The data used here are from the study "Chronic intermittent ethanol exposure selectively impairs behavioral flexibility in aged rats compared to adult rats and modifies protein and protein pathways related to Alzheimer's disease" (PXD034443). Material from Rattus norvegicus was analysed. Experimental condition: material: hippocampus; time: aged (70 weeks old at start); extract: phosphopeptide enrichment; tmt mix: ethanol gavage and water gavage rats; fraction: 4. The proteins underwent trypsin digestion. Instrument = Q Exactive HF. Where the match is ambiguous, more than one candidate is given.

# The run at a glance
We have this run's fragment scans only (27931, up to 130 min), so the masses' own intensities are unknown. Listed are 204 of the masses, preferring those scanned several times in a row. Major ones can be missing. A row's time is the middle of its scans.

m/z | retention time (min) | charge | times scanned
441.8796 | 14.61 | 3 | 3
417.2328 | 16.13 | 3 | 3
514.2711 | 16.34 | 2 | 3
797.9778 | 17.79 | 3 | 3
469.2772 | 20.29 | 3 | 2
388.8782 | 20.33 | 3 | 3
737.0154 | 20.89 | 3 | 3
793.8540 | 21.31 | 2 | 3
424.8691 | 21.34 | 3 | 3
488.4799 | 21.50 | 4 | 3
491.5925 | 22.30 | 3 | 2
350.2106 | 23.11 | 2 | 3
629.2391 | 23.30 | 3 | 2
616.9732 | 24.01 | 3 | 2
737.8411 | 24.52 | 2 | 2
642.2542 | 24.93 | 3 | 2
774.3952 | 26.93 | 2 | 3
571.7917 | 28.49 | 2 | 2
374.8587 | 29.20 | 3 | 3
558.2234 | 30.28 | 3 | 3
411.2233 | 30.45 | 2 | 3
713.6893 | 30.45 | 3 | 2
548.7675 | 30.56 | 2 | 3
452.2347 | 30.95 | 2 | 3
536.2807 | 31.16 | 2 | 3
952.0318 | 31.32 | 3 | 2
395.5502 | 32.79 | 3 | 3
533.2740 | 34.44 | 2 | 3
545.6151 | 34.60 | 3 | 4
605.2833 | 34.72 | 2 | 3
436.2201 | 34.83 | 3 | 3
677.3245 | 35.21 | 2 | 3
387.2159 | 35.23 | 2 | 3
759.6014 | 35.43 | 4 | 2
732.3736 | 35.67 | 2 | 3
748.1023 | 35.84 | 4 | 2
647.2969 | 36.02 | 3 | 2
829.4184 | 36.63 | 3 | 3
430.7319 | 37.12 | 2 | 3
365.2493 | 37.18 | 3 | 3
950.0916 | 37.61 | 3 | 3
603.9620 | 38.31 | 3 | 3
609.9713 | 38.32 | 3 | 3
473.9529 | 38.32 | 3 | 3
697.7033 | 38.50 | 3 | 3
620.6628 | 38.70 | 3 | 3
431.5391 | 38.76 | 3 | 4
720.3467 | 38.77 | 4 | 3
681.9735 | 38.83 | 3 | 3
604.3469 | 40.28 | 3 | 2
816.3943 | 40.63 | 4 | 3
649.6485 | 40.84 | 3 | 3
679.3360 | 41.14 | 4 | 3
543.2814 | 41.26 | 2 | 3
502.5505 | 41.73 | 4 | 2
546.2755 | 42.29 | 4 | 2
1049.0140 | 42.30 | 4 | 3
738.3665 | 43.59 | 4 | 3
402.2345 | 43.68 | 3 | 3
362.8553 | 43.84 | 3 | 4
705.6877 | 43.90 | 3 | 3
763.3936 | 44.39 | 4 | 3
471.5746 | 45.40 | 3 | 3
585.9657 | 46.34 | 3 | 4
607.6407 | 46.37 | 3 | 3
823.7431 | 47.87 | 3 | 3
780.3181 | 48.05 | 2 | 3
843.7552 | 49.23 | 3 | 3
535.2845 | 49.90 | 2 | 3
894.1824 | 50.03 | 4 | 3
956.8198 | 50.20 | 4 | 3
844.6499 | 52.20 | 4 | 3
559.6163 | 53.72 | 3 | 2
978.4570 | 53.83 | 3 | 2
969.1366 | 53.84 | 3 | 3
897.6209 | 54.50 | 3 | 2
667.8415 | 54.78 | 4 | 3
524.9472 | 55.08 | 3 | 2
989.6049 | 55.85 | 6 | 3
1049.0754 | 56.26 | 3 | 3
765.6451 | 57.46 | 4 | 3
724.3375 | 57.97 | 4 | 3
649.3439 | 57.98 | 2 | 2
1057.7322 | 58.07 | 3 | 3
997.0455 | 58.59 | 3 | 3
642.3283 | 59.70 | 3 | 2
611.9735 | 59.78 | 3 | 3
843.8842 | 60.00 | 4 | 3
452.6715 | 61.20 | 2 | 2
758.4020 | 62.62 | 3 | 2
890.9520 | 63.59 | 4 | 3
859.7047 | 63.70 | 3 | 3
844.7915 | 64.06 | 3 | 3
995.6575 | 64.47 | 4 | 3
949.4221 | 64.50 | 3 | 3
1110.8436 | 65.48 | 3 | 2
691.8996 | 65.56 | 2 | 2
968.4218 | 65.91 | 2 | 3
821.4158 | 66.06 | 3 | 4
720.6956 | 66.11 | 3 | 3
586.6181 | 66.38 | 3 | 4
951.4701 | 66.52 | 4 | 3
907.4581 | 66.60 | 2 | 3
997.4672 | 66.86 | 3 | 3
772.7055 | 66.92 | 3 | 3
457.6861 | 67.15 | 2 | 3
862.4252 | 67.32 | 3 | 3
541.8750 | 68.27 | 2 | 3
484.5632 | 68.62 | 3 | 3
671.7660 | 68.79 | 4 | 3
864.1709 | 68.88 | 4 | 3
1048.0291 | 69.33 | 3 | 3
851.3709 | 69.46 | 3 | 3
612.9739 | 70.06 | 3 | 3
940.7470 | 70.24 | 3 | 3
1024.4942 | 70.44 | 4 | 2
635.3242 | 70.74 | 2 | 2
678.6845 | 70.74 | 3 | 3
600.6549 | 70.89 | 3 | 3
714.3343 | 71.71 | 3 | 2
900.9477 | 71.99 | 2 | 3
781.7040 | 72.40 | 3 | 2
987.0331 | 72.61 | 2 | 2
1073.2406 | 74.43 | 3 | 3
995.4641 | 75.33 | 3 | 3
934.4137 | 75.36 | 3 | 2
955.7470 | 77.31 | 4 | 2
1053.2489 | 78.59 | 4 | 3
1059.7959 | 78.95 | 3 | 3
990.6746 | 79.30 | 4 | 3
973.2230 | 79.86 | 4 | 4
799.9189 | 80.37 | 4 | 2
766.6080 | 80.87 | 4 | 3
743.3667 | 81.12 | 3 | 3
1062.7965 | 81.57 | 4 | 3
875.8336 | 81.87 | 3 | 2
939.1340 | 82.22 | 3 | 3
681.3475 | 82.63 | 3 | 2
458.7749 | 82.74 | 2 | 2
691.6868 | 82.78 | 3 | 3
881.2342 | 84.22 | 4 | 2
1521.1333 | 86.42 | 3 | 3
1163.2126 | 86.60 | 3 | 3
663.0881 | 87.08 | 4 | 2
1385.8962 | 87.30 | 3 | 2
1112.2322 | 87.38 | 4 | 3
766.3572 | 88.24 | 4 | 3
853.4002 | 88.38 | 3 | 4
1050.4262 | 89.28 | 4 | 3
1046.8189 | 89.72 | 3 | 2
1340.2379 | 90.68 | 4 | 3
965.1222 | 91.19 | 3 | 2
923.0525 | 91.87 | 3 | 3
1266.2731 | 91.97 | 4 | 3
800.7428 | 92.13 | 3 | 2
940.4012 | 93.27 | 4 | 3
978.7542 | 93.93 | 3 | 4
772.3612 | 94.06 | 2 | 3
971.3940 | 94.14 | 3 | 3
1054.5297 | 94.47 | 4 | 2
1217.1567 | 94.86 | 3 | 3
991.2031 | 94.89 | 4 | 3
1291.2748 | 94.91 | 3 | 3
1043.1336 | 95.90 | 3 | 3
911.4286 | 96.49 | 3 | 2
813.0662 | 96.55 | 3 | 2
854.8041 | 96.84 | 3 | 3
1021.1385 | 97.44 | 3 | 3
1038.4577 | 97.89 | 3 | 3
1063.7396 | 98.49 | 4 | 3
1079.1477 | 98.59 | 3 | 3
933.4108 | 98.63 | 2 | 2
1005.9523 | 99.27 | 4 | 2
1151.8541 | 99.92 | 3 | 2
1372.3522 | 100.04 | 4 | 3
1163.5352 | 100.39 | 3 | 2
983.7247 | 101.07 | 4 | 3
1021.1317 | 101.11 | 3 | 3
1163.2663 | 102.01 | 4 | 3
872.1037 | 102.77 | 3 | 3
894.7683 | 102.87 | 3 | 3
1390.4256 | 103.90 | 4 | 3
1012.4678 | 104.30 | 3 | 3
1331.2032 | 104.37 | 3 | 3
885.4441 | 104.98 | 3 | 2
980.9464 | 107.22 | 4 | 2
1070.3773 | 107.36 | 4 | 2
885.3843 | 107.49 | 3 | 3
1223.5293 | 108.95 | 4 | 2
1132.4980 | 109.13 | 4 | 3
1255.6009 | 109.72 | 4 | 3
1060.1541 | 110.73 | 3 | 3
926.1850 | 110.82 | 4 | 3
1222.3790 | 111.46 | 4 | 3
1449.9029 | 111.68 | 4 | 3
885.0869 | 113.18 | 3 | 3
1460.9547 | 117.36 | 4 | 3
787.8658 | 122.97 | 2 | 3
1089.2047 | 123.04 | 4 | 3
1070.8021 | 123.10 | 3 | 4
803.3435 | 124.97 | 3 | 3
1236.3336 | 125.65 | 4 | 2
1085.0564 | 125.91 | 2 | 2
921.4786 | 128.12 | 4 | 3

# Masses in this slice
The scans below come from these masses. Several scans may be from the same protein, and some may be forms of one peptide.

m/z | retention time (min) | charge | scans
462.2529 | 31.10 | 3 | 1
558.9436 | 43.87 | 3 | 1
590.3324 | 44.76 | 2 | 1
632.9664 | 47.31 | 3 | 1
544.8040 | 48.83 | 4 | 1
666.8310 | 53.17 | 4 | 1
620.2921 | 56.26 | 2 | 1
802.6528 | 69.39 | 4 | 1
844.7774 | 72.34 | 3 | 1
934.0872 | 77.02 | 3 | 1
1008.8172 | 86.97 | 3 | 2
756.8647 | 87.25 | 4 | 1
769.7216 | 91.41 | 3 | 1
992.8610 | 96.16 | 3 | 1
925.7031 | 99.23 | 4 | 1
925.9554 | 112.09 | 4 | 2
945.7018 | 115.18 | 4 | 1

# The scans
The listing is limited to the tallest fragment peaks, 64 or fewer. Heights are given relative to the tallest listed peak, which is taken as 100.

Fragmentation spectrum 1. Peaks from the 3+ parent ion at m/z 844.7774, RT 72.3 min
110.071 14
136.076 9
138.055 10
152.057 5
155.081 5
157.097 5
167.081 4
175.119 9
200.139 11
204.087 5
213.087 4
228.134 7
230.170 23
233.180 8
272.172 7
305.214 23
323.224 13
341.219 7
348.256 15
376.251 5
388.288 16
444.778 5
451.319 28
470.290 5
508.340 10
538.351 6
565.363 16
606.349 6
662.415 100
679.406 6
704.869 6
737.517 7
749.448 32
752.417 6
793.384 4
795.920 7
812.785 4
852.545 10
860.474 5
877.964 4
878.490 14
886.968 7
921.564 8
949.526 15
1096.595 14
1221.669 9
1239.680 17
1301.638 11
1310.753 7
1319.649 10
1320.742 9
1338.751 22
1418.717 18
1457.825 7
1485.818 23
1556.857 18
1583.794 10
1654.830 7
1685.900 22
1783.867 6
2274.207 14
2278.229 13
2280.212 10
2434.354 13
Fragment annotation: y1 +K[+304.2071] (451.319); y2 +G (508.340); y3 +G (565.363); y4 +P (662.415); y5 +S (749.448); y6 +E (878.490); y7 +A (949.526); y8 +F (1096.595); b1 +[+304.2071]-K[+304.2071] (737.517); b2 +D (852.545); b3²⁺ +S (470.290); b9 (1583.794); b10 +A (1654.830); b11 +E (1783.867); y6-H2O (860.474); b3-H2O (921.564); b7-H3PO4 (1239.680); b7-H2O (1319.649); b8-H3PO4 (1338.751); b8-H2O (1418.717); b9-H3PO4 (1485.818); b10-H3PO4 (1556.857); b11-H3PO4 (1685.900); b12-H3PO4²⁺ (886.968); internal PG (155.081); cleaved tag (305.214)
Assignment: [+304.2071]-K[+304.2071]DSGS[+79.9663]SSVFAESPGGK[+304.2071]
Confidence: 45%
Other possibilities: [+304.2071]-K[+304.2071]DSGSS[+79.9663]SVFAESPGGK[+304.2071] (35%); [+304.2071]-K[+304.2071]DSGSSS[+79.9663]VFAESPGGK[+304.2071] (10%); [+304.2071]-K[+304.2071]DS[+79.9663]GSSSVFAESPGGK[+304.2071] (5%)
The peaks do not settle the modification site.
Protein: SRC kinase signaling inhibitor 1 (Srcin1, Q9QXY2)

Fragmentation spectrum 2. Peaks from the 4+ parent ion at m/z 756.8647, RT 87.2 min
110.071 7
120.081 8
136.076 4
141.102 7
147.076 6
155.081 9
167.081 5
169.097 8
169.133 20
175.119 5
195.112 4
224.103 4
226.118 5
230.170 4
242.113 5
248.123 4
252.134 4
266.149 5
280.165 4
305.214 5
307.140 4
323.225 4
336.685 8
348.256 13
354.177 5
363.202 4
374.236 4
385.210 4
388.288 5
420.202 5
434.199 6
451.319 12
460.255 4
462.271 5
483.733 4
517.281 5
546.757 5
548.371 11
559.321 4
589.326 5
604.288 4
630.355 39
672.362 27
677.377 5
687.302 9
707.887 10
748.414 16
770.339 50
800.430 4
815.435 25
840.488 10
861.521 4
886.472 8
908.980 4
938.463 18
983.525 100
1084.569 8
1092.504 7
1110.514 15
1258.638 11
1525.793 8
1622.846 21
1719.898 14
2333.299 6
Fragment annotation: y1 +R (175.119); y6 (630.355); y8 +GQ (815.435); y9 +A (886.472); y10 +P (983.525); y11 +T (1084.569); y13 +SS (1258.638); y16 +PAV (1525.793); y17 +P (1622.846); y18 +P (1719.898); y19²⁺ +P (908.980); b4 (687.302); b4-H3PO4 (589.326); b5-H3PO4 (770.339); b9-H3PO4 (1110.514); internal PA-CO (141.102); internal GP (155.081); internal PA (169.097); internal PP (195.112); internal SGP-H2O (224.103); internal QP (226.118); internal SGP (242.113); internal GPP (252.134); internal PPA (266.149); internal PAGQ (354.177); internal PPPA (363.202); internal PPPPA (460.255); internal PPPAV (462.271); internal PPPPAV (559.321); cleaved tag (305.214)
Assignment: [+304.2071]-S[+79.9663]SGAT[+79.9663]PVSGPPPPAVSSTPAGQPTAVSR
Confidence: 75%
Other possibilities: [+304.2071]-SS[+79.9663]GAT[+79.9663]PVSGPPPPAVSSTPAGQPTAVSR (10%)
The peaks do not settle the modification site.
Protein: SRC kinase signaling inhibitor 1 (Srcin1, Q9QXY2)

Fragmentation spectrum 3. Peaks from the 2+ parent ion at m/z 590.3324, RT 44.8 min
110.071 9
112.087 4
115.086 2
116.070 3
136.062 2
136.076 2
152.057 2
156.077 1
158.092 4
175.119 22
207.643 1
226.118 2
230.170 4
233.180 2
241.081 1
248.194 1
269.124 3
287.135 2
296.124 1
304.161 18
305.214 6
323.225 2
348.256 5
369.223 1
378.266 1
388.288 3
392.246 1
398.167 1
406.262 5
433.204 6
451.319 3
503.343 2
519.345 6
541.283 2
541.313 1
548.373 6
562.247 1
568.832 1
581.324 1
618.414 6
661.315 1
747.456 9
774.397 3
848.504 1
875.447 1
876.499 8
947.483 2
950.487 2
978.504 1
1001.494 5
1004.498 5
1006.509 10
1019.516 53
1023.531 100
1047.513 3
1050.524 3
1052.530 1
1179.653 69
Fragment annotation: y1 +R (175.119); y2 +E (304.161); y3 +E (433.204); y4 +E (562.247); y5 +V (661.315); y6 +L (774.397); b1 +[+304.2071]-T (406.262); b2 +L (519.345); b3 +V (618.414); b4 +E (747.456); b5 +E (876.499); y1-NH3 (158.092); y2-NH3 (287.135); a1 (378.266); a5 (848.504); precursor-H2O²⁺ (581.324); precursor (1179.653); R-NH3 immonium (112.087); cleaved tag (305.214)
Assignment: [+304.2071]-TLVEEER
Confidence: 99%
Protein: SRC kinase signaling inhibitor 1 (Srcin1, Q9QXY2)

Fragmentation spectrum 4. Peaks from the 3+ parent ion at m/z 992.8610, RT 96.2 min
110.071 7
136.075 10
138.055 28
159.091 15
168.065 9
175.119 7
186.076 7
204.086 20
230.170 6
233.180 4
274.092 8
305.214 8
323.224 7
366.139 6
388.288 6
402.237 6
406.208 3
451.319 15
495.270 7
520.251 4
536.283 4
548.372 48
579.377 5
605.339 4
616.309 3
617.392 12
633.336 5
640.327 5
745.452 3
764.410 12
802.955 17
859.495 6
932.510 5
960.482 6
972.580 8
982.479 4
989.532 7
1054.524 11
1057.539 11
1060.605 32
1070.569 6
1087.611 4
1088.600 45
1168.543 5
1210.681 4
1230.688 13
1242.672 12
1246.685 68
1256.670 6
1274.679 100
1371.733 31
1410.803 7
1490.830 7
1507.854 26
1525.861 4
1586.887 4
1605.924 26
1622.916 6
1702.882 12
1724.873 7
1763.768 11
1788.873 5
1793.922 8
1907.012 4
Fragment annotation: y1 +K[+304.2071] (451.319); y2 +P (548.372); y12 (1702.882); b4²⁺ (402.237); b5 +E (932.510); b6 +G (989.532); b6²⁺ (495.270); b7 +V (1088.600); b8 +W (1274.679); b9 +P (1371.733); b13 (1793.922); b14 +L (1907.012); y3-H3PO4 (617.392); y4-H3PO4 (745.452); y5-H3PO4 (859.495); y6-H3PO4 (972.580); y10-H3PO4 (1410.803); y11-H3PO4 (1507.854); y12-H3PO4²⁺ (802.955); b8-H2O (1256.670); a7 (1060.605); a8 (1246.685); internal PPPN (406.208); internal PPPNN (520.251); internal PPNNL (536.283); internal PPPNNL (633.336); W immonium (159.091); cleaved tag (305.214)
Assignment: [+304.2071]-RQVDEGVWPPPNNLLNQS[+79.9663]PK[+304.2071]
Confidence: 99%
Protein: SRC kinase signaling inhibitor 1 (Srcin1, Q9QXY2)

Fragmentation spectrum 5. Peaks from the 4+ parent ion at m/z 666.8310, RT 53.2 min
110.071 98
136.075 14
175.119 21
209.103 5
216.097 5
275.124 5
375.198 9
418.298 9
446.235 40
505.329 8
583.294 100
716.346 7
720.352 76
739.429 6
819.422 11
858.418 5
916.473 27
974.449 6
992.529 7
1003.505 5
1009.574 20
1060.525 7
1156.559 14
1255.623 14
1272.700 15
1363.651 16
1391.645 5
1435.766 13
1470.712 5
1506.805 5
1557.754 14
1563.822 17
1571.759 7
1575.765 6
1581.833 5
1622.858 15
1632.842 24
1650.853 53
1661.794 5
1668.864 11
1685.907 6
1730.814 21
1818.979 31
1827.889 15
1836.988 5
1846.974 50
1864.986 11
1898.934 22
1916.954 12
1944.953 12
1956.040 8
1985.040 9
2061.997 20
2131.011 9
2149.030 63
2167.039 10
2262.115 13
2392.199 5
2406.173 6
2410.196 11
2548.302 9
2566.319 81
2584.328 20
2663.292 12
Fragment annotation: y1 +R (175.119); y3 +AE (375.198); y4 +A (446.235); y5 +H (583.294); y6 +H (720.352); y7 +V (819.422); y8 +P (916.473); y9 +S (1003.505); y10 +G (1060.525); b1 +[+304.2071]-L (418.298); b2 +S (505.329); b4 +YA (739.429); b7 +GGR (1009.574); b13 (1661.794); b16 +SPV (1944.953); y13-H3PO4 (1363.651); y15-H3PO4 (1557.754); y19-H3PO4 (1898.934); y20-H3PO4 (2061.997); y21-H3PO4 (2149.030); b10-H3PO4 (1272.700); b11-H3PO4 (1435.766); b12-H3PO4 (1506.805); b13-H3PO4 (1563.822); b14-H3PO4 (1650.853); b14-H2O (1730.814); b16-H3PO4 (1846.974); b21-H3PO4 (2392.199); a16 (1916.954); internal HA (209.103); internal AGS (216.097); internal HH (275.124); H immonium (110.071); Y immonium (136.075)
Assignment: [+304.2071]-LSYAGGRPPS[+79.9663]YAGSPVHHAAER
Confidence: 98%
Protein: SRC kinase signaling inhibitor 1 (Srcin1, Q9QXY2)

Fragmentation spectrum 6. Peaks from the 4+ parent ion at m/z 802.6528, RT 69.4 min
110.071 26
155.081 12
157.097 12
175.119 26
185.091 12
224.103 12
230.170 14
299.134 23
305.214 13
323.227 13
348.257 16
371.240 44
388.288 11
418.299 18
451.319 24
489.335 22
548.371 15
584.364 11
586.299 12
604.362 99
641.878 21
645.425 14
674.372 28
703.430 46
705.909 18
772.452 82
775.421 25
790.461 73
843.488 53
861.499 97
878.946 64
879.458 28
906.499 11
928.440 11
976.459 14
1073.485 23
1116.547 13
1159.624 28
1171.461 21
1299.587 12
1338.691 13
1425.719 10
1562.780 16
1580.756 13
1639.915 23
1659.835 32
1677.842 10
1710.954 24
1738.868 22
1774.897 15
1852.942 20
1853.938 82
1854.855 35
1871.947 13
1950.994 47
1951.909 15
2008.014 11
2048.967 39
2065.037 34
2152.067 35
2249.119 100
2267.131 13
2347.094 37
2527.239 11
Fragment annotation: y1 +R (175.119); y3 +PV (371.240); y17 (1854.855); y18 +P (1951.909); y18²⁺ (976.459); y19 +P (2048.967); y23 (2347.094); b1 +[+304.2071]-L (418.299); b2 +A (489.335); b3 +D (604.362); b4 +V (703.430); b5 +S (790.461); b6 +A (861.499); b10 (1159.624); y13-H3PO4 (1338.691); y14-H3PO4 (1425.719); y15-H3PO4 (1562.780); y16-H3PO4 (1659.835); y17-H3PO4²⁺ (878.946); y18-H3PO4 (1853.938); y19-H3PO4 (1950.994); y20-H3PO4 (2008.014); y21-H3PO4 (2065.037); y21-NH3²⁺ (1073.485); y22-H3PO4 (2152.067); y23-H3PO4 (2249.119); b5-H2O (772.452); b6-H2O (843.488); internal GP (155.081); internal PS-CO (157.097); internal PS (185.091); internal PSGG (299.134); H immonium (110.071); cleaved tag (305.214)
Assignment: [+304.2071]-LADVSAPSGGPPPPHSPYSGPPSRGS[+79.9663]PVR
Confidence: 55%
Other possibilities: [+304.2071]-LADVSAPSGGPPPPHS[+79.9663]PYSGPPSRGSPVR (15%); [+304.2071]-LADVSAPSGGPPPPHSPYSGPPS[+79.9663]RGSPVR (15%); [+304.2071]-LADVSAPSGGPPPPHSPYS[+79.9663]GPPSRGSPVR (15%)
The peaks do not settle the modification site.
Protein: SRC kinase signaling inhibitor 1 (Srcin1, Q9QXY2)

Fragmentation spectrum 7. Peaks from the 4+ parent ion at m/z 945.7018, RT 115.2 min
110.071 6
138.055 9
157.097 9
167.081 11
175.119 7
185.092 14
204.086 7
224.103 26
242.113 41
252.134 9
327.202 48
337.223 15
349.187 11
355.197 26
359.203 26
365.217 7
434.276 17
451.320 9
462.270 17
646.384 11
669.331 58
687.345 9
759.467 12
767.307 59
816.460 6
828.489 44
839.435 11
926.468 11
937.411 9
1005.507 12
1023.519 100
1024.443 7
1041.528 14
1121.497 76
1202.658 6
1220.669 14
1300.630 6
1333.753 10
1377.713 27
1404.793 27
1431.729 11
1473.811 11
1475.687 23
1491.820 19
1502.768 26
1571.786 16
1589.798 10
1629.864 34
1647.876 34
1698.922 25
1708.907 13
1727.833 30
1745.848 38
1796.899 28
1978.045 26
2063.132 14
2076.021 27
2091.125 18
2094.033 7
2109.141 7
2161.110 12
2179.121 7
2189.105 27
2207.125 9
Fragment annotation: y1 +R (175.119); y3 +PS (359.203); y7 (767.307); y9 +GL (937.411); y10 +S (1024.443); y11 +P (1121.497); y15 (1475.687); b3 +[+304.2071]-LNN (646.384); b4 +L (759.467); b10 (1431.729); b11 +A (1502.768); b12 +S (1589.798); y7-H3PO4 (669.331); y9-H3PO4 (839.435); y10-H3PO4 (926.468); y11-H3PO4 (1023.519); y15-H3PO4 (1377.713); b5-H2O (828.489); b9-H3PO4 (1220.669); b9-H2O (1300.630); b10-H3PO4 (1333.753); b11-H3PO4 (1404.793); b12-H3PO4 (1491.820); b12-H2O (1571.786); b14-H3PO4 (1745.848); b18-H3PO4 (2094.033); b19-H3PO4 (2207.125); internal SP-CO (157.097); internal SP-H2O (167.081); internal SP (185.092); internal PSG-H2O (224.103); internal PSG (242.113); internal PPG (252.134); internal PPPG (349.187); internal GLPS (355.197); internal PPGL (365.217); internal PPPGL (462.270); H immonium (110.071)
Assignment: [+304.2071]-LNNLSPAS[+79.9663]HLASSS[+79.9663]PPPGLPSGLPSGLPSGS[+79.9663]PSR
Confidence: 40%
Other possibilities: [+304.2071]-LNNLS[+79.9663]PASHLASSS[+79.9663]PPPGLPSGLPSGLPSGS[+79.9663]PSR (20%); [+304.2071]-LNNLSPAS[+79.9663]HLASS[+79.9663]SPPPGLPSGLPSGLPSGS[+79.9663]PSR (10%); [+304.2071]-LNNLSPAS[+79.9663]HLASSS[+79.9663]PPPGLPSGLPSGLPS[+79.9663]GSPSR (5%)
The peaks do not settle the modification site.
Protein: SRC kinase signaling inhibitor 1 (Srcin1, Q9QXY2), if the peptide is right

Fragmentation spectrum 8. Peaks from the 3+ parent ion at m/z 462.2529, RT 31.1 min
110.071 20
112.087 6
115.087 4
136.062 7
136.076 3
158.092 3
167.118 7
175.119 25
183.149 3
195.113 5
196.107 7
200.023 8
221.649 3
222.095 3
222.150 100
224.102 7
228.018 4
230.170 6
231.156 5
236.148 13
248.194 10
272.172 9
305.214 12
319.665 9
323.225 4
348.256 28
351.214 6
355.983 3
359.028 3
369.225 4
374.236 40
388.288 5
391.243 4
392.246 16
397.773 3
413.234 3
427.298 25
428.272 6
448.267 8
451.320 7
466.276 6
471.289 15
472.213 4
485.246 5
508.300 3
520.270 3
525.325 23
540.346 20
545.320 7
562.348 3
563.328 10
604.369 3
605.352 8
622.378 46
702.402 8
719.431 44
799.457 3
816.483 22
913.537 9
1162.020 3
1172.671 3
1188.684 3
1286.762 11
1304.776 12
Fragment annotation: y1 +R (175.119); y3 +PR (428.272); y4 +P (525.325); y5 +P (622.378); y6 +P (719.431); y7 +P (816.483); y8 +P (913.537); b1 +[+304.2071]-S[+79.9663] (472.213); y1-NH3 (158.092); y4-NH3 (508.300); y5-NH3 (605.352); y6-NH3 (702.402); y7-NH3 (799.457); b2-H3PO4 (471.289); internal PPR (351.214); internal PPPR (448.267); internal PPPPR (545.320); R-NH3 immonium (112.087); cleaved tag (305.214)
Assignment: [+304.2071]-S[+79.9663]PPPPPPRR
Confidence: 99%
Protein: SRC kinase signaling inhibitor 1 (Srcin1, Q9QXY2)

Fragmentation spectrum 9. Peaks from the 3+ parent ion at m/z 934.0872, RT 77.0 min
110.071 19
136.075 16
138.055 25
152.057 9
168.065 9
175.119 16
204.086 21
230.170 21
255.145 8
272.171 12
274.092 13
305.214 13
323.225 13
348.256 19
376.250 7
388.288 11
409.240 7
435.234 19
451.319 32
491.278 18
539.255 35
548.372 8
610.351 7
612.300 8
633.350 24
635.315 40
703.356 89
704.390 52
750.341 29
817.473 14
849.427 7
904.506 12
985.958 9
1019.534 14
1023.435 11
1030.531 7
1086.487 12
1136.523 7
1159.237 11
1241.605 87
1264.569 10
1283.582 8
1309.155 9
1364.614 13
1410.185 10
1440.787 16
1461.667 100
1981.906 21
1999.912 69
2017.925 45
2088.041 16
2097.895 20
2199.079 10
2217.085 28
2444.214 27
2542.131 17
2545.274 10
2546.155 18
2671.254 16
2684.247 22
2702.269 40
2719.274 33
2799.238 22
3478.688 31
Fragment annotation: y1 +R (175.119); y2 +P (272.171); y3 +Y (435.234); y5 +AE (635.315); y6 +D (750.341); y9 +SAD (1023.435); y10 +L (1136.523); y12 +PM (1364.614); y13 +P (1461.667); y18 (2097.895); b2 +[+304.2071]-GE (491.278); b4 +PD (703.356); y2-NH3 (255.145); y18-H3PO4 (1999.912); b9-H3PO4 (1241.605); b21-H3PO4²⁺ (1264.569); Y immonium (136.075); cleaved tag (305.214)
Assignment: [+304.2071]-GEPDPERSS[+79.9663]PPMLSADDAEYPR
Confidence: 85%
Other possibilities: [+304.2071]-GEPDPERS[+79.9663]SPPMLSADDAEYPR (15%)
The peaks do not settle the modification site.
Protein: SRC kinase signaling inhibitor 1 (Srcin1, Q9QXY2)

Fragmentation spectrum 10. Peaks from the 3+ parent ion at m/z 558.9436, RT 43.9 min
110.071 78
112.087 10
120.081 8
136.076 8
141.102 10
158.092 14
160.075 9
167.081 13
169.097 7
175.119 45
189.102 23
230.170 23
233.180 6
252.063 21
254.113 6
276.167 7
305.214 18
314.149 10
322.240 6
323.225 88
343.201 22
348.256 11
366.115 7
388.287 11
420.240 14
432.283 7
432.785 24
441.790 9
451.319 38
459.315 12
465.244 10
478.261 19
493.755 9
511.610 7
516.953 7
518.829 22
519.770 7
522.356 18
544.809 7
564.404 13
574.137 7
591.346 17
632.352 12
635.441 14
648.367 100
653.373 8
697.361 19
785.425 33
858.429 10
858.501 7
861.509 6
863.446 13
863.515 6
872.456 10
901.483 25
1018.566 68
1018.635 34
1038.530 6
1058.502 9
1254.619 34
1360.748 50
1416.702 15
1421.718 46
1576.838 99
Fragment annotation: y1 +R (175.119); y2 +T (276.167); y4 +TT (478.261); y5 +L (591.346); y6 +G (648.367); y7 +H (785.425); y8 +S (872.456); y1-NH3 (158.092); y10-H3PO4 (1038.530); y10-H3PO4²⁺ (519.770); b6-H3PO4²⁺ (465.244); b7-H3PO4²⁺ (493.755); H immonium (110.071); R-NH3 immonium (112.087); F immonium (120.081); cleaved tag (305.214)
Assignment: [+304.2071]-SFPS[+79.9663]SHGLTTTR
Confidence: 80%
Other possibilities: [+304.2071]-SFPSS[+79.9663]HGLTTTR (10%); [+304.2071]-S[+79.9663]FPSSHGLTTTR (10%)
The peaks do not settle the modification site.
Protein: SRC kinase signaling inhibitor 1 (Srcin1, Q9QXY2)

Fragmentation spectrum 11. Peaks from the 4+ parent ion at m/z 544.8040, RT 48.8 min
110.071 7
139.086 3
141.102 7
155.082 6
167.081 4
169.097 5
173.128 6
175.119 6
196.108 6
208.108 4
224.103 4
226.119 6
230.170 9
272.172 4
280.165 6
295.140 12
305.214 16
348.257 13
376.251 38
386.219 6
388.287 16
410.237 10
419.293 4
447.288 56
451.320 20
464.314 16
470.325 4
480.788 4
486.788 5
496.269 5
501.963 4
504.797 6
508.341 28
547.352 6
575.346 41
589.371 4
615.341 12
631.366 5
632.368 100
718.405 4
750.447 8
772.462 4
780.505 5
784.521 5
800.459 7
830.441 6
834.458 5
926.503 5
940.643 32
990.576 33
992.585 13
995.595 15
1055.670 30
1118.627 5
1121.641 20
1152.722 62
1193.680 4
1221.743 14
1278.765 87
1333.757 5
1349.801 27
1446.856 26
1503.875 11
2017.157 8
Fragment annotation: y1 +K[+304.2071] (451.320); y2 +G (508.341); y3 +K[+304.2071] (940.643); y4 +D (1055.670); y5 +P (1152.722); b1 +[+304.2071]-A (376.251); b2 +A (447.288); b3 +Q (575.346); b4 +G (632.368); b6 +PA (800.459); y6-H3PO4 (1221.743); y7-H3PO4 (1278.765); y8-H3PO4 (1349.801); y9-H3PO4 (1446.856); y10-H3PO4 (1503.875); b4-NH3 (615.341); b8-H3PO4 (926.503); a1 (348.257); a2 (419.293); a3 (547.352); a6 (772.462); internal PA-CO (141.102); internal GP (155.082); internal PA (169.097); internal GPA (226.119); cleaved tag (305.214)
Assignment: [+304.2071]-AAQGPAGS[+79.9663]PDK[+304.2071]GK[+304.2071]
Confidence: 99%
Protein: SRC kinase signaling inhibitor 1 (Srcin1, Q9QXY2)

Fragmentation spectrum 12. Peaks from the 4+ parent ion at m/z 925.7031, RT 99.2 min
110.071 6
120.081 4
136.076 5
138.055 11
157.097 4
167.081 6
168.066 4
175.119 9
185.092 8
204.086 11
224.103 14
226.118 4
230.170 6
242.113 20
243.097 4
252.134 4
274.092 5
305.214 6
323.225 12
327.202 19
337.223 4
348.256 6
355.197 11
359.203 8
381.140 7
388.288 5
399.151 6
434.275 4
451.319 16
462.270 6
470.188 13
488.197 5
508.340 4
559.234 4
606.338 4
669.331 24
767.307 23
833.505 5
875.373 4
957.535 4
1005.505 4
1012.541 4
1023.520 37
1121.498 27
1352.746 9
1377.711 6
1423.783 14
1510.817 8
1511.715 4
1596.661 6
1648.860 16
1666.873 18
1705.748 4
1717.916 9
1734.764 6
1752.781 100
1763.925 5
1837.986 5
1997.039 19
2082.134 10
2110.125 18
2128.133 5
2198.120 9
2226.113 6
Fragment annotation: y1 +R (175.119); y3 +PS (359.203); y7 (767.307); y11 (1121.498); y7-H3PO4 (669.331); y11-H3PO4 (1023.520); y15-H3PO4 (1377.711); internal PSG-H2O (224.103); internal PSG (242.113); internal PPG (252.134); internal GLPS (355.197); internal PPPGL (462.270); H immonium (110.071); cleaved tag (305.214)
Assignment: [+304.2071]-LNNLSPASHLASSS[+79.9663]PPPGLPSGLPSGLPSGS[+79.9663]PSR
Confidence: 20%
Other possibilities: [+304.2071]-LNNLSPAS[+79.9663]HLASSSPPPGLPSGLPSGLPSGS[+79.9663]PSR (15%); [+304.2071]-LNNLSPASHLAS[+79.9663]SSPPPGLPSGLPSGLPSGS[+79.9663]PSR (5%); [+304.2071]-LNNLSPASHLASS[+79.9663]SPPPGLPSGLPSGLPSGS[+79.9663]PSR (5%)
The peaks do not settle the modification site.
Protein: SRC kinase signaling inhibitor 1 (Srcin1, Q9QXY2), if the peptide is right

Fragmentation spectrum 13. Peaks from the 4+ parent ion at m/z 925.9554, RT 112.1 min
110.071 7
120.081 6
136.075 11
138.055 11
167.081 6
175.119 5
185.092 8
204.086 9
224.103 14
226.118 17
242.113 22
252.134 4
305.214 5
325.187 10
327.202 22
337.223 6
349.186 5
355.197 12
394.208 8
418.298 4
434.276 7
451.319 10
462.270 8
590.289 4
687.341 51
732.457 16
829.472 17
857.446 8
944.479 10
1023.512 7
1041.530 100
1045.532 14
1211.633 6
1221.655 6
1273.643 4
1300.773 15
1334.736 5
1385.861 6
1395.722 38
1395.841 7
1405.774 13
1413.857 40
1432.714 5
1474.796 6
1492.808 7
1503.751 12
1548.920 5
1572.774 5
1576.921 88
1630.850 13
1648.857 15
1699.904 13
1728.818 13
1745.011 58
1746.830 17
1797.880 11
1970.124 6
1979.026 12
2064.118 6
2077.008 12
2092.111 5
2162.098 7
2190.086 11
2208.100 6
Fragment annotation: y1 +R (175.119); y5²⁺ (252.134); y6 +S (590.289); y7 +P (687.341); y9 +GL (857.446); y10 +S (944.479); y11 +P (1041.530); y13 +GL (1211.633); y15 +PS (1395.722); b1 +[+304.2071]-L (418.298); y11-H2O (1023.512); b5-H3PO4 (829.472); b12-H3PO4 (1572.774); b14-H3PO4 (1746.830); b19-H3PO4 (2208.100); internal PSG-H2O (224.103); internal PSG (242.113); internal PPPG (349.186); internal GLPS (355.197); internal PPPGL (462.270); H immonium (110.071); cleaved tag (305.214)
Assignment: [+304.2071]-LNN[+0.9840]LS[+79.9663]PAS[+79.9663]HLASSSPPPGLPSGLPSGLPSGSPSR
Confidence: 45%
Other possibilities: [+304.2071]-LN[+0.9840]NLS[+79.9663]PAS[+79.9663]HLASSSPPPGLPSGLPSGLPSGSPSR (45%)
Protein: SRC kinase signaling inhibitor 1 (Srcin1, Q9QXY2)

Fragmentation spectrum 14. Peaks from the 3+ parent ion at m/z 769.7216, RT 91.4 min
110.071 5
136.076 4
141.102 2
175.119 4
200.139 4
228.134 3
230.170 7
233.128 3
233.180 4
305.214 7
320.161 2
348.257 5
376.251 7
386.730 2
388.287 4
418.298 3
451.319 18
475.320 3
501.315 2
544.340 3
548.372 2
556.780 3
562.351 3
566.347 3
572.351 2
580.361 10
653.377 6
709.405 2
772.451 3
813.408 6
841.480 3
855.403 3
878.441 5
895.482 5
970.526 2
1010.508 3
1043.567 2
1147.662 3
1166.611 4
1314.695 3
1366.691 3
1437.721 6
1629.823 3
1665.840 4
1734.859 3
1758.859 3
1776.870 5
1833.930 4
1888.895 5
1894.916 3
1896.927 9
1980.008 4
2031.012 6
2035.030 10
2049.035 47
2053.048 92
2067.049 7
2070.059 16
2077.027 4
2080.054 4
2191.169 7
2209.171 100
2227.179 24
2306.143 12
Fragment annotation: y1 +K[+304.2071] (451.319); y2 +E (580.361); y3 +E (709.405); y4 +W (895.482); y5 +D (1010.508); y6 +R (1166.611); y8 +AE (1366.691); y9 +A (1437.721); y11 +VE (1665.840); b1 +[+304.2071]-A (376.251); b2 +V (475.320); y2-H2O (562.351); y12-H3PO4 (1734.859); y13-H3PO4 (1833.930); b3-H3PO4 (544.340); b5-H3PO4 (772.451); b8-H3PO4 (1043.567); b10-H3PO4 (1314.695); b12-H3PO4 (1629.823); b12-H2O²⁺ (855.403); b13-H3PO4 (1758.859); a1 (348.257); cleaved tag (305.214)
Assignment: [+304.2071]-AVS[+79.9663]VEAAERDWEEK[+304.2071]
Confidence: 99%
Protein: SRC kinase signaling inhibitor 1 (Srcin1, Q9QXY2)

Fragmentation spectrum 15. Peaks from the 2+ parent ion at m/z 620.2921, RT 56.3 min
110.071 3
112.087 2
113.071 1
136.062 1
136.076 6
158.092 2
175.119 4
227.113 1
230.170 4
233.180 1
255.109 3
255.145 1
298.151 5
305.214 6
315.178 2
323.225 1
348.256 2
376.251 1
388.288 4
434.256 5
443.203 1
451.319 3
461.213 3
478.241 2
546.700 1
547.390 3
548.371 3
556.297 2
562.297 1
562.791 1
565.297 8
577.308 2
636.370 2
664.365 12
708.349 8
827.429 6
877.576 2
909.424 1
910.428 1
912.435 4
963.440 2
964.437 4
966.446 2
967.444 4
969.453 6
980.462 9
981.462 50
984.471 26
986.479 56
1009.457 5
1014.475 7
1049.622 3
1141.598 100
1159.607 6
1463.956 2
Fragment annotation: y1 +R (175.119); b1 +[+304.2071]-E (434.256); b2 +M (565.297); b3 +V (664.365); b4 +Y (827.429); y1-NH3 (158.092); y3-H3PO4 (315.178); y4-H3PO4 (478.241); y5-H3PO4 (577.308); y6-H3PO4 (708.349); a3 (636.370); R-NH3 immonium (112.087); Y immonium (136.076); cleaved tag (305.214)
Assignment: [+304.2071]-EMVYAS[+79.9663]R
Confidence: 90%
Protein: SRC kinase signaling inhibitor 1 (Srcin1, Q9QXY2)

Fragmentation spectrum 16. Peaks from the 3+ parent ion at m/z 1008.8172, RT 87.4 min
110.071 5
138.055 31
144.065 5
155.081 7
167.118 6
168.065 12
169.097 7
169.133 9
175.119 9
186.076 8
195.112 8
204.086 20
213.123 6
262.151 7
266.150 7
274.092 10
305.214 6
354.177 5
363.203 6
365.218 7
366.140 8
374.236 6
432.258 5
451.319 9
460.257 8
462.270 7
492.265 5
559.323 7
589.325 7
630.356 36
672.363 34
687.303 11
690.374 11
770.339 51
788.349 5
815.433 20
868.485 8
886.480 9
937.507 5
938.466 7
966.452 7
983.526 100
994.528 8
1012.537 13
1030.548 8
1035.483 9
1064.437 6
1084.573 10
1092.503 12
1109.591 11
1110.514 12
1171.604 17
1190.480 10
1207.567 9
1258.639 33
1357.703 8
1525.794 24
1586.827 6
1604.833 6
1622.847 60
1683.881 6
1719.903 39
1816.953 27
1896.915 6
Fragment annotation: y1 +R (175.119); y2 +S (262.151); y4 +AV (432.258); y6 +PT (630.356); y8 +GQ (815.433); y9 +A (886.480); y10 +P (983.526); y10²⁺ (492.265); y11 +T (1084.573); y12 +S (1171.604); y13 +S (1258.639); y14 +V (1357.703); y16 +PA (1525.794); y17 +P (1622.847); y18 +P (1719.903); y19 +P (1816.953); y22²⁺ +VSG (1030.548); b4 (687.303); b7 +T[+79.9663]PV (1064.437); y17-H2O (1604.833); b4-H3PO4 (589.325); b5-H3PO4 (770.339); b7-H3PO4 (966.452); b9-H3PO4 (1110.514); b9-H2O (1190.480); b10-H3PO4 (1207.567); internal GP (155.081); internal PP-CO (167.118); internal PA (169.097); internal PP (195.112); internal PPA (266.150); internal PAGQ (354.177); internal PPPA (363.203); internal PPAV (365.218); internal PPPPA (460.257); internal PPPAV (462.270); internal PPPPAV (559.323); cleaved tag (305.214)
Assignment: [+304.2071]-S[+79.9663]SGAT[+79.9663]PVSGPPPPAVSSTPAGQPTAVSR
Confidence: 70%
Other possibilities: [+304.2071]-S[+79.9663]SGATPVS[+79.9663]GPPPPAVSSTPAGQPTAVSR (15%); [+304.2071]-SS[+79.9663]GAT[+79.9663]PVSGPPPPAVSSTPAGQPTAVSR (10%)
The peaks do not settle the modification site.
Protein: SRC kinase signaling inhibitor 1 (Srcin1, Q9QXY2)

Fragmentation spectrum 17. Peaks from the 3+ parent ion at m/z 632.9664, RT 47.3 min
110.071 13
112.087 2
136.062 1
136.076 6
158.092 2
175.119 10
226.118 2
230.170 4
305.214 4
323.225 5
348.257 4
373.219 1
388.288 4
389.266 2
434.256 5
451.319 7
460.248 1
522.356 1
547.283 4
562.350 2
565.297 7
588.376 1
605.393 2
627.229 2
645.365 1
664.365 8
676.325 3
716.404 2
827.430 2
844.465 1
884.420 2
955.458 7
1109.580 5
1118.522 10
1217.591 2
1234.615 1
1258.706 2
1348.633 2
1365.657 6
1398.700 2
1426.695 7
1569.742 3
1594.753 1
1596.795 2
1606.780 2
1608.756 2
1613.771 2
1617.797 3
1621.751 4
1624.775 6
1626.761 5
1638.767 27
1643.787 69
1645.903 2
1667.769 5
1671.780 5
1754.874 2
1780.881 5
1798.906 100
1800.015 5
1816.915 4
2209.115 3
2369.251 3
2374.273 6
Against scan 15, the neutral mass is about 657.31 Da heavier. Recurring here: scan 15's b1, b2, b3, b4 and y1.
Fragment annotation: y1 +R (175.119); y3 +PT (373.219); y4 +S (460.248); y5 +S (547.283); y6 +E (676.325); b1 +[+304.2071]-E (434.256); b2 +M (565.297); b3 +V (664.365); b4 +Y (827.430); y1-NH3 (158.092); y11-H3PO4 (1234.615); y12-H3PO4 (1365.657); b10-H3PO4 (1426.695); R-NH3 immonium (112.087); Y immonium (136.076); cleaved tag (305.214)
Assignment: [+304.2071]-EMVYAS[+79.9663]RESSPTR
Confidence: 98%
Protein: SRC kinase signaling inhibitor 1 (Srcin1, Q9QXY2)

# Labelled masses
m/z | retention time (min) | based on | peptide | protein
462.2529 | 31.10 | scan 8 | [+304.2071]-S[+79.9663]PPPPPPRR | Srcin1
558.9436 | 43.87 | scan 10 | [+304.2071]-SFPS[+79.9663]SHGLTTTR (site uncertain) | Srcin1
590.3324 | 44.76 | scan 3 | [+304.2071]-TLVEEER | Srcin1
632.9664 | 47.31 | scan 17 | [+304.2071]-EMVYAS[+79.9663]RESSPTR | Srcin1
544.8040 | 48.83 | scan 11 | [+304.2071]-AAQGPAGS[+79.9663]PDK[+304.2071]GK[+304.2071] | Srcin1
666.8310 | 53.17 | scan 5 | [+304.2071]-LSYAGGRPPS[+79.9663]YAGSPVHHAAER | Srcin1
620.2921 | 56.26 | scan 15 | [+304.2071]-EMVYAS[+79.9663]R | Srcin1
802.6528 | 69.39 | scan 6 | [+304.2071]-LADVSAPSGGPPPPHSPYSGPPSRGS[+79.9663]PVR (site uncertain) | Srcin1
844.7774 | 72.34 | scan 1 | [+304.2071]-K[+304.2071]DSGS[+79.9663]SSVFAESPGGK[+304.2071] (site uncertain) | Srcin1
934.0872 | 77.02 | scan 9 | [+304.2071]-GEPDPERSS[+79.9663]PPMLSADDAEYPR (site uncertain) | Srcin1
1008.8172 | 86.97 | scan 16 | [+304.2071]-S[+79.9663]SGAT[+79.9663]PVSGPPPPAVSSTPAGQPTAVSR (site uncertain) | Srcin1
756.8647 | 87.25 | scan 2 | [+304.2071]-S[+79.9663]SGAT[+79.9663]PVSGPPPPAVSSTPAGQPTAVSR (site uncertain) | Srcin1
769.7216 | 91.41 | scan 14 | [+304.2071]-AVS[+79.9663]VEAAERDWEEK[+304.2071] | Srcin1
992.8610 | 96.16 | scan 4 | [+304.2071]-RQVDEGVWPPPNNLLNQS[+79.9663]PK[+304.2071] | Srcin1
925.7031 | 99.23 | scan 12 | [+304.2071]-LNNLSPASHLASSS[+79.9663]PPPGLPSGLPSGLPSGS[+79.9663]PSR (only a guess) | Srcin1, if the peptide is right
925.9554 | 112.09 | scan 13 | [+304.2071]-LNN[+0.9840]LS[+79.9663]PAS[+79.9663]HLASSSPPPGLPSGLPSGLPSGSPSR (uncertain) | Srcin1
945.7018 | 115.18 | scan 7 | [+304.2071]-LNNLSPAS[+79.9663]HLASSS[+79.9663]PPPGLPSGLPSGLPSGS[+79.9663]PSR (only a guess) | Srcin1, if the peptide is right

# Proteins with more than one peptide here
- Scans 1, 2, 3, 4, 5, 6, 8, 9, 10, 11, 13, 14, 15, 16 and 17: 14 peptides of SRC kinase signaling inhibitor 1 (Srcin1, Q9QXY2). These scans cover residues 39-60, 315-327, 329-362, 365-386, 512-540, 545-560, 654-681, 747-753, 861-880, 939-952, 1037-1057 and 1145-1157 of its 1197 residues. Scans 7 and 12 may belong here too.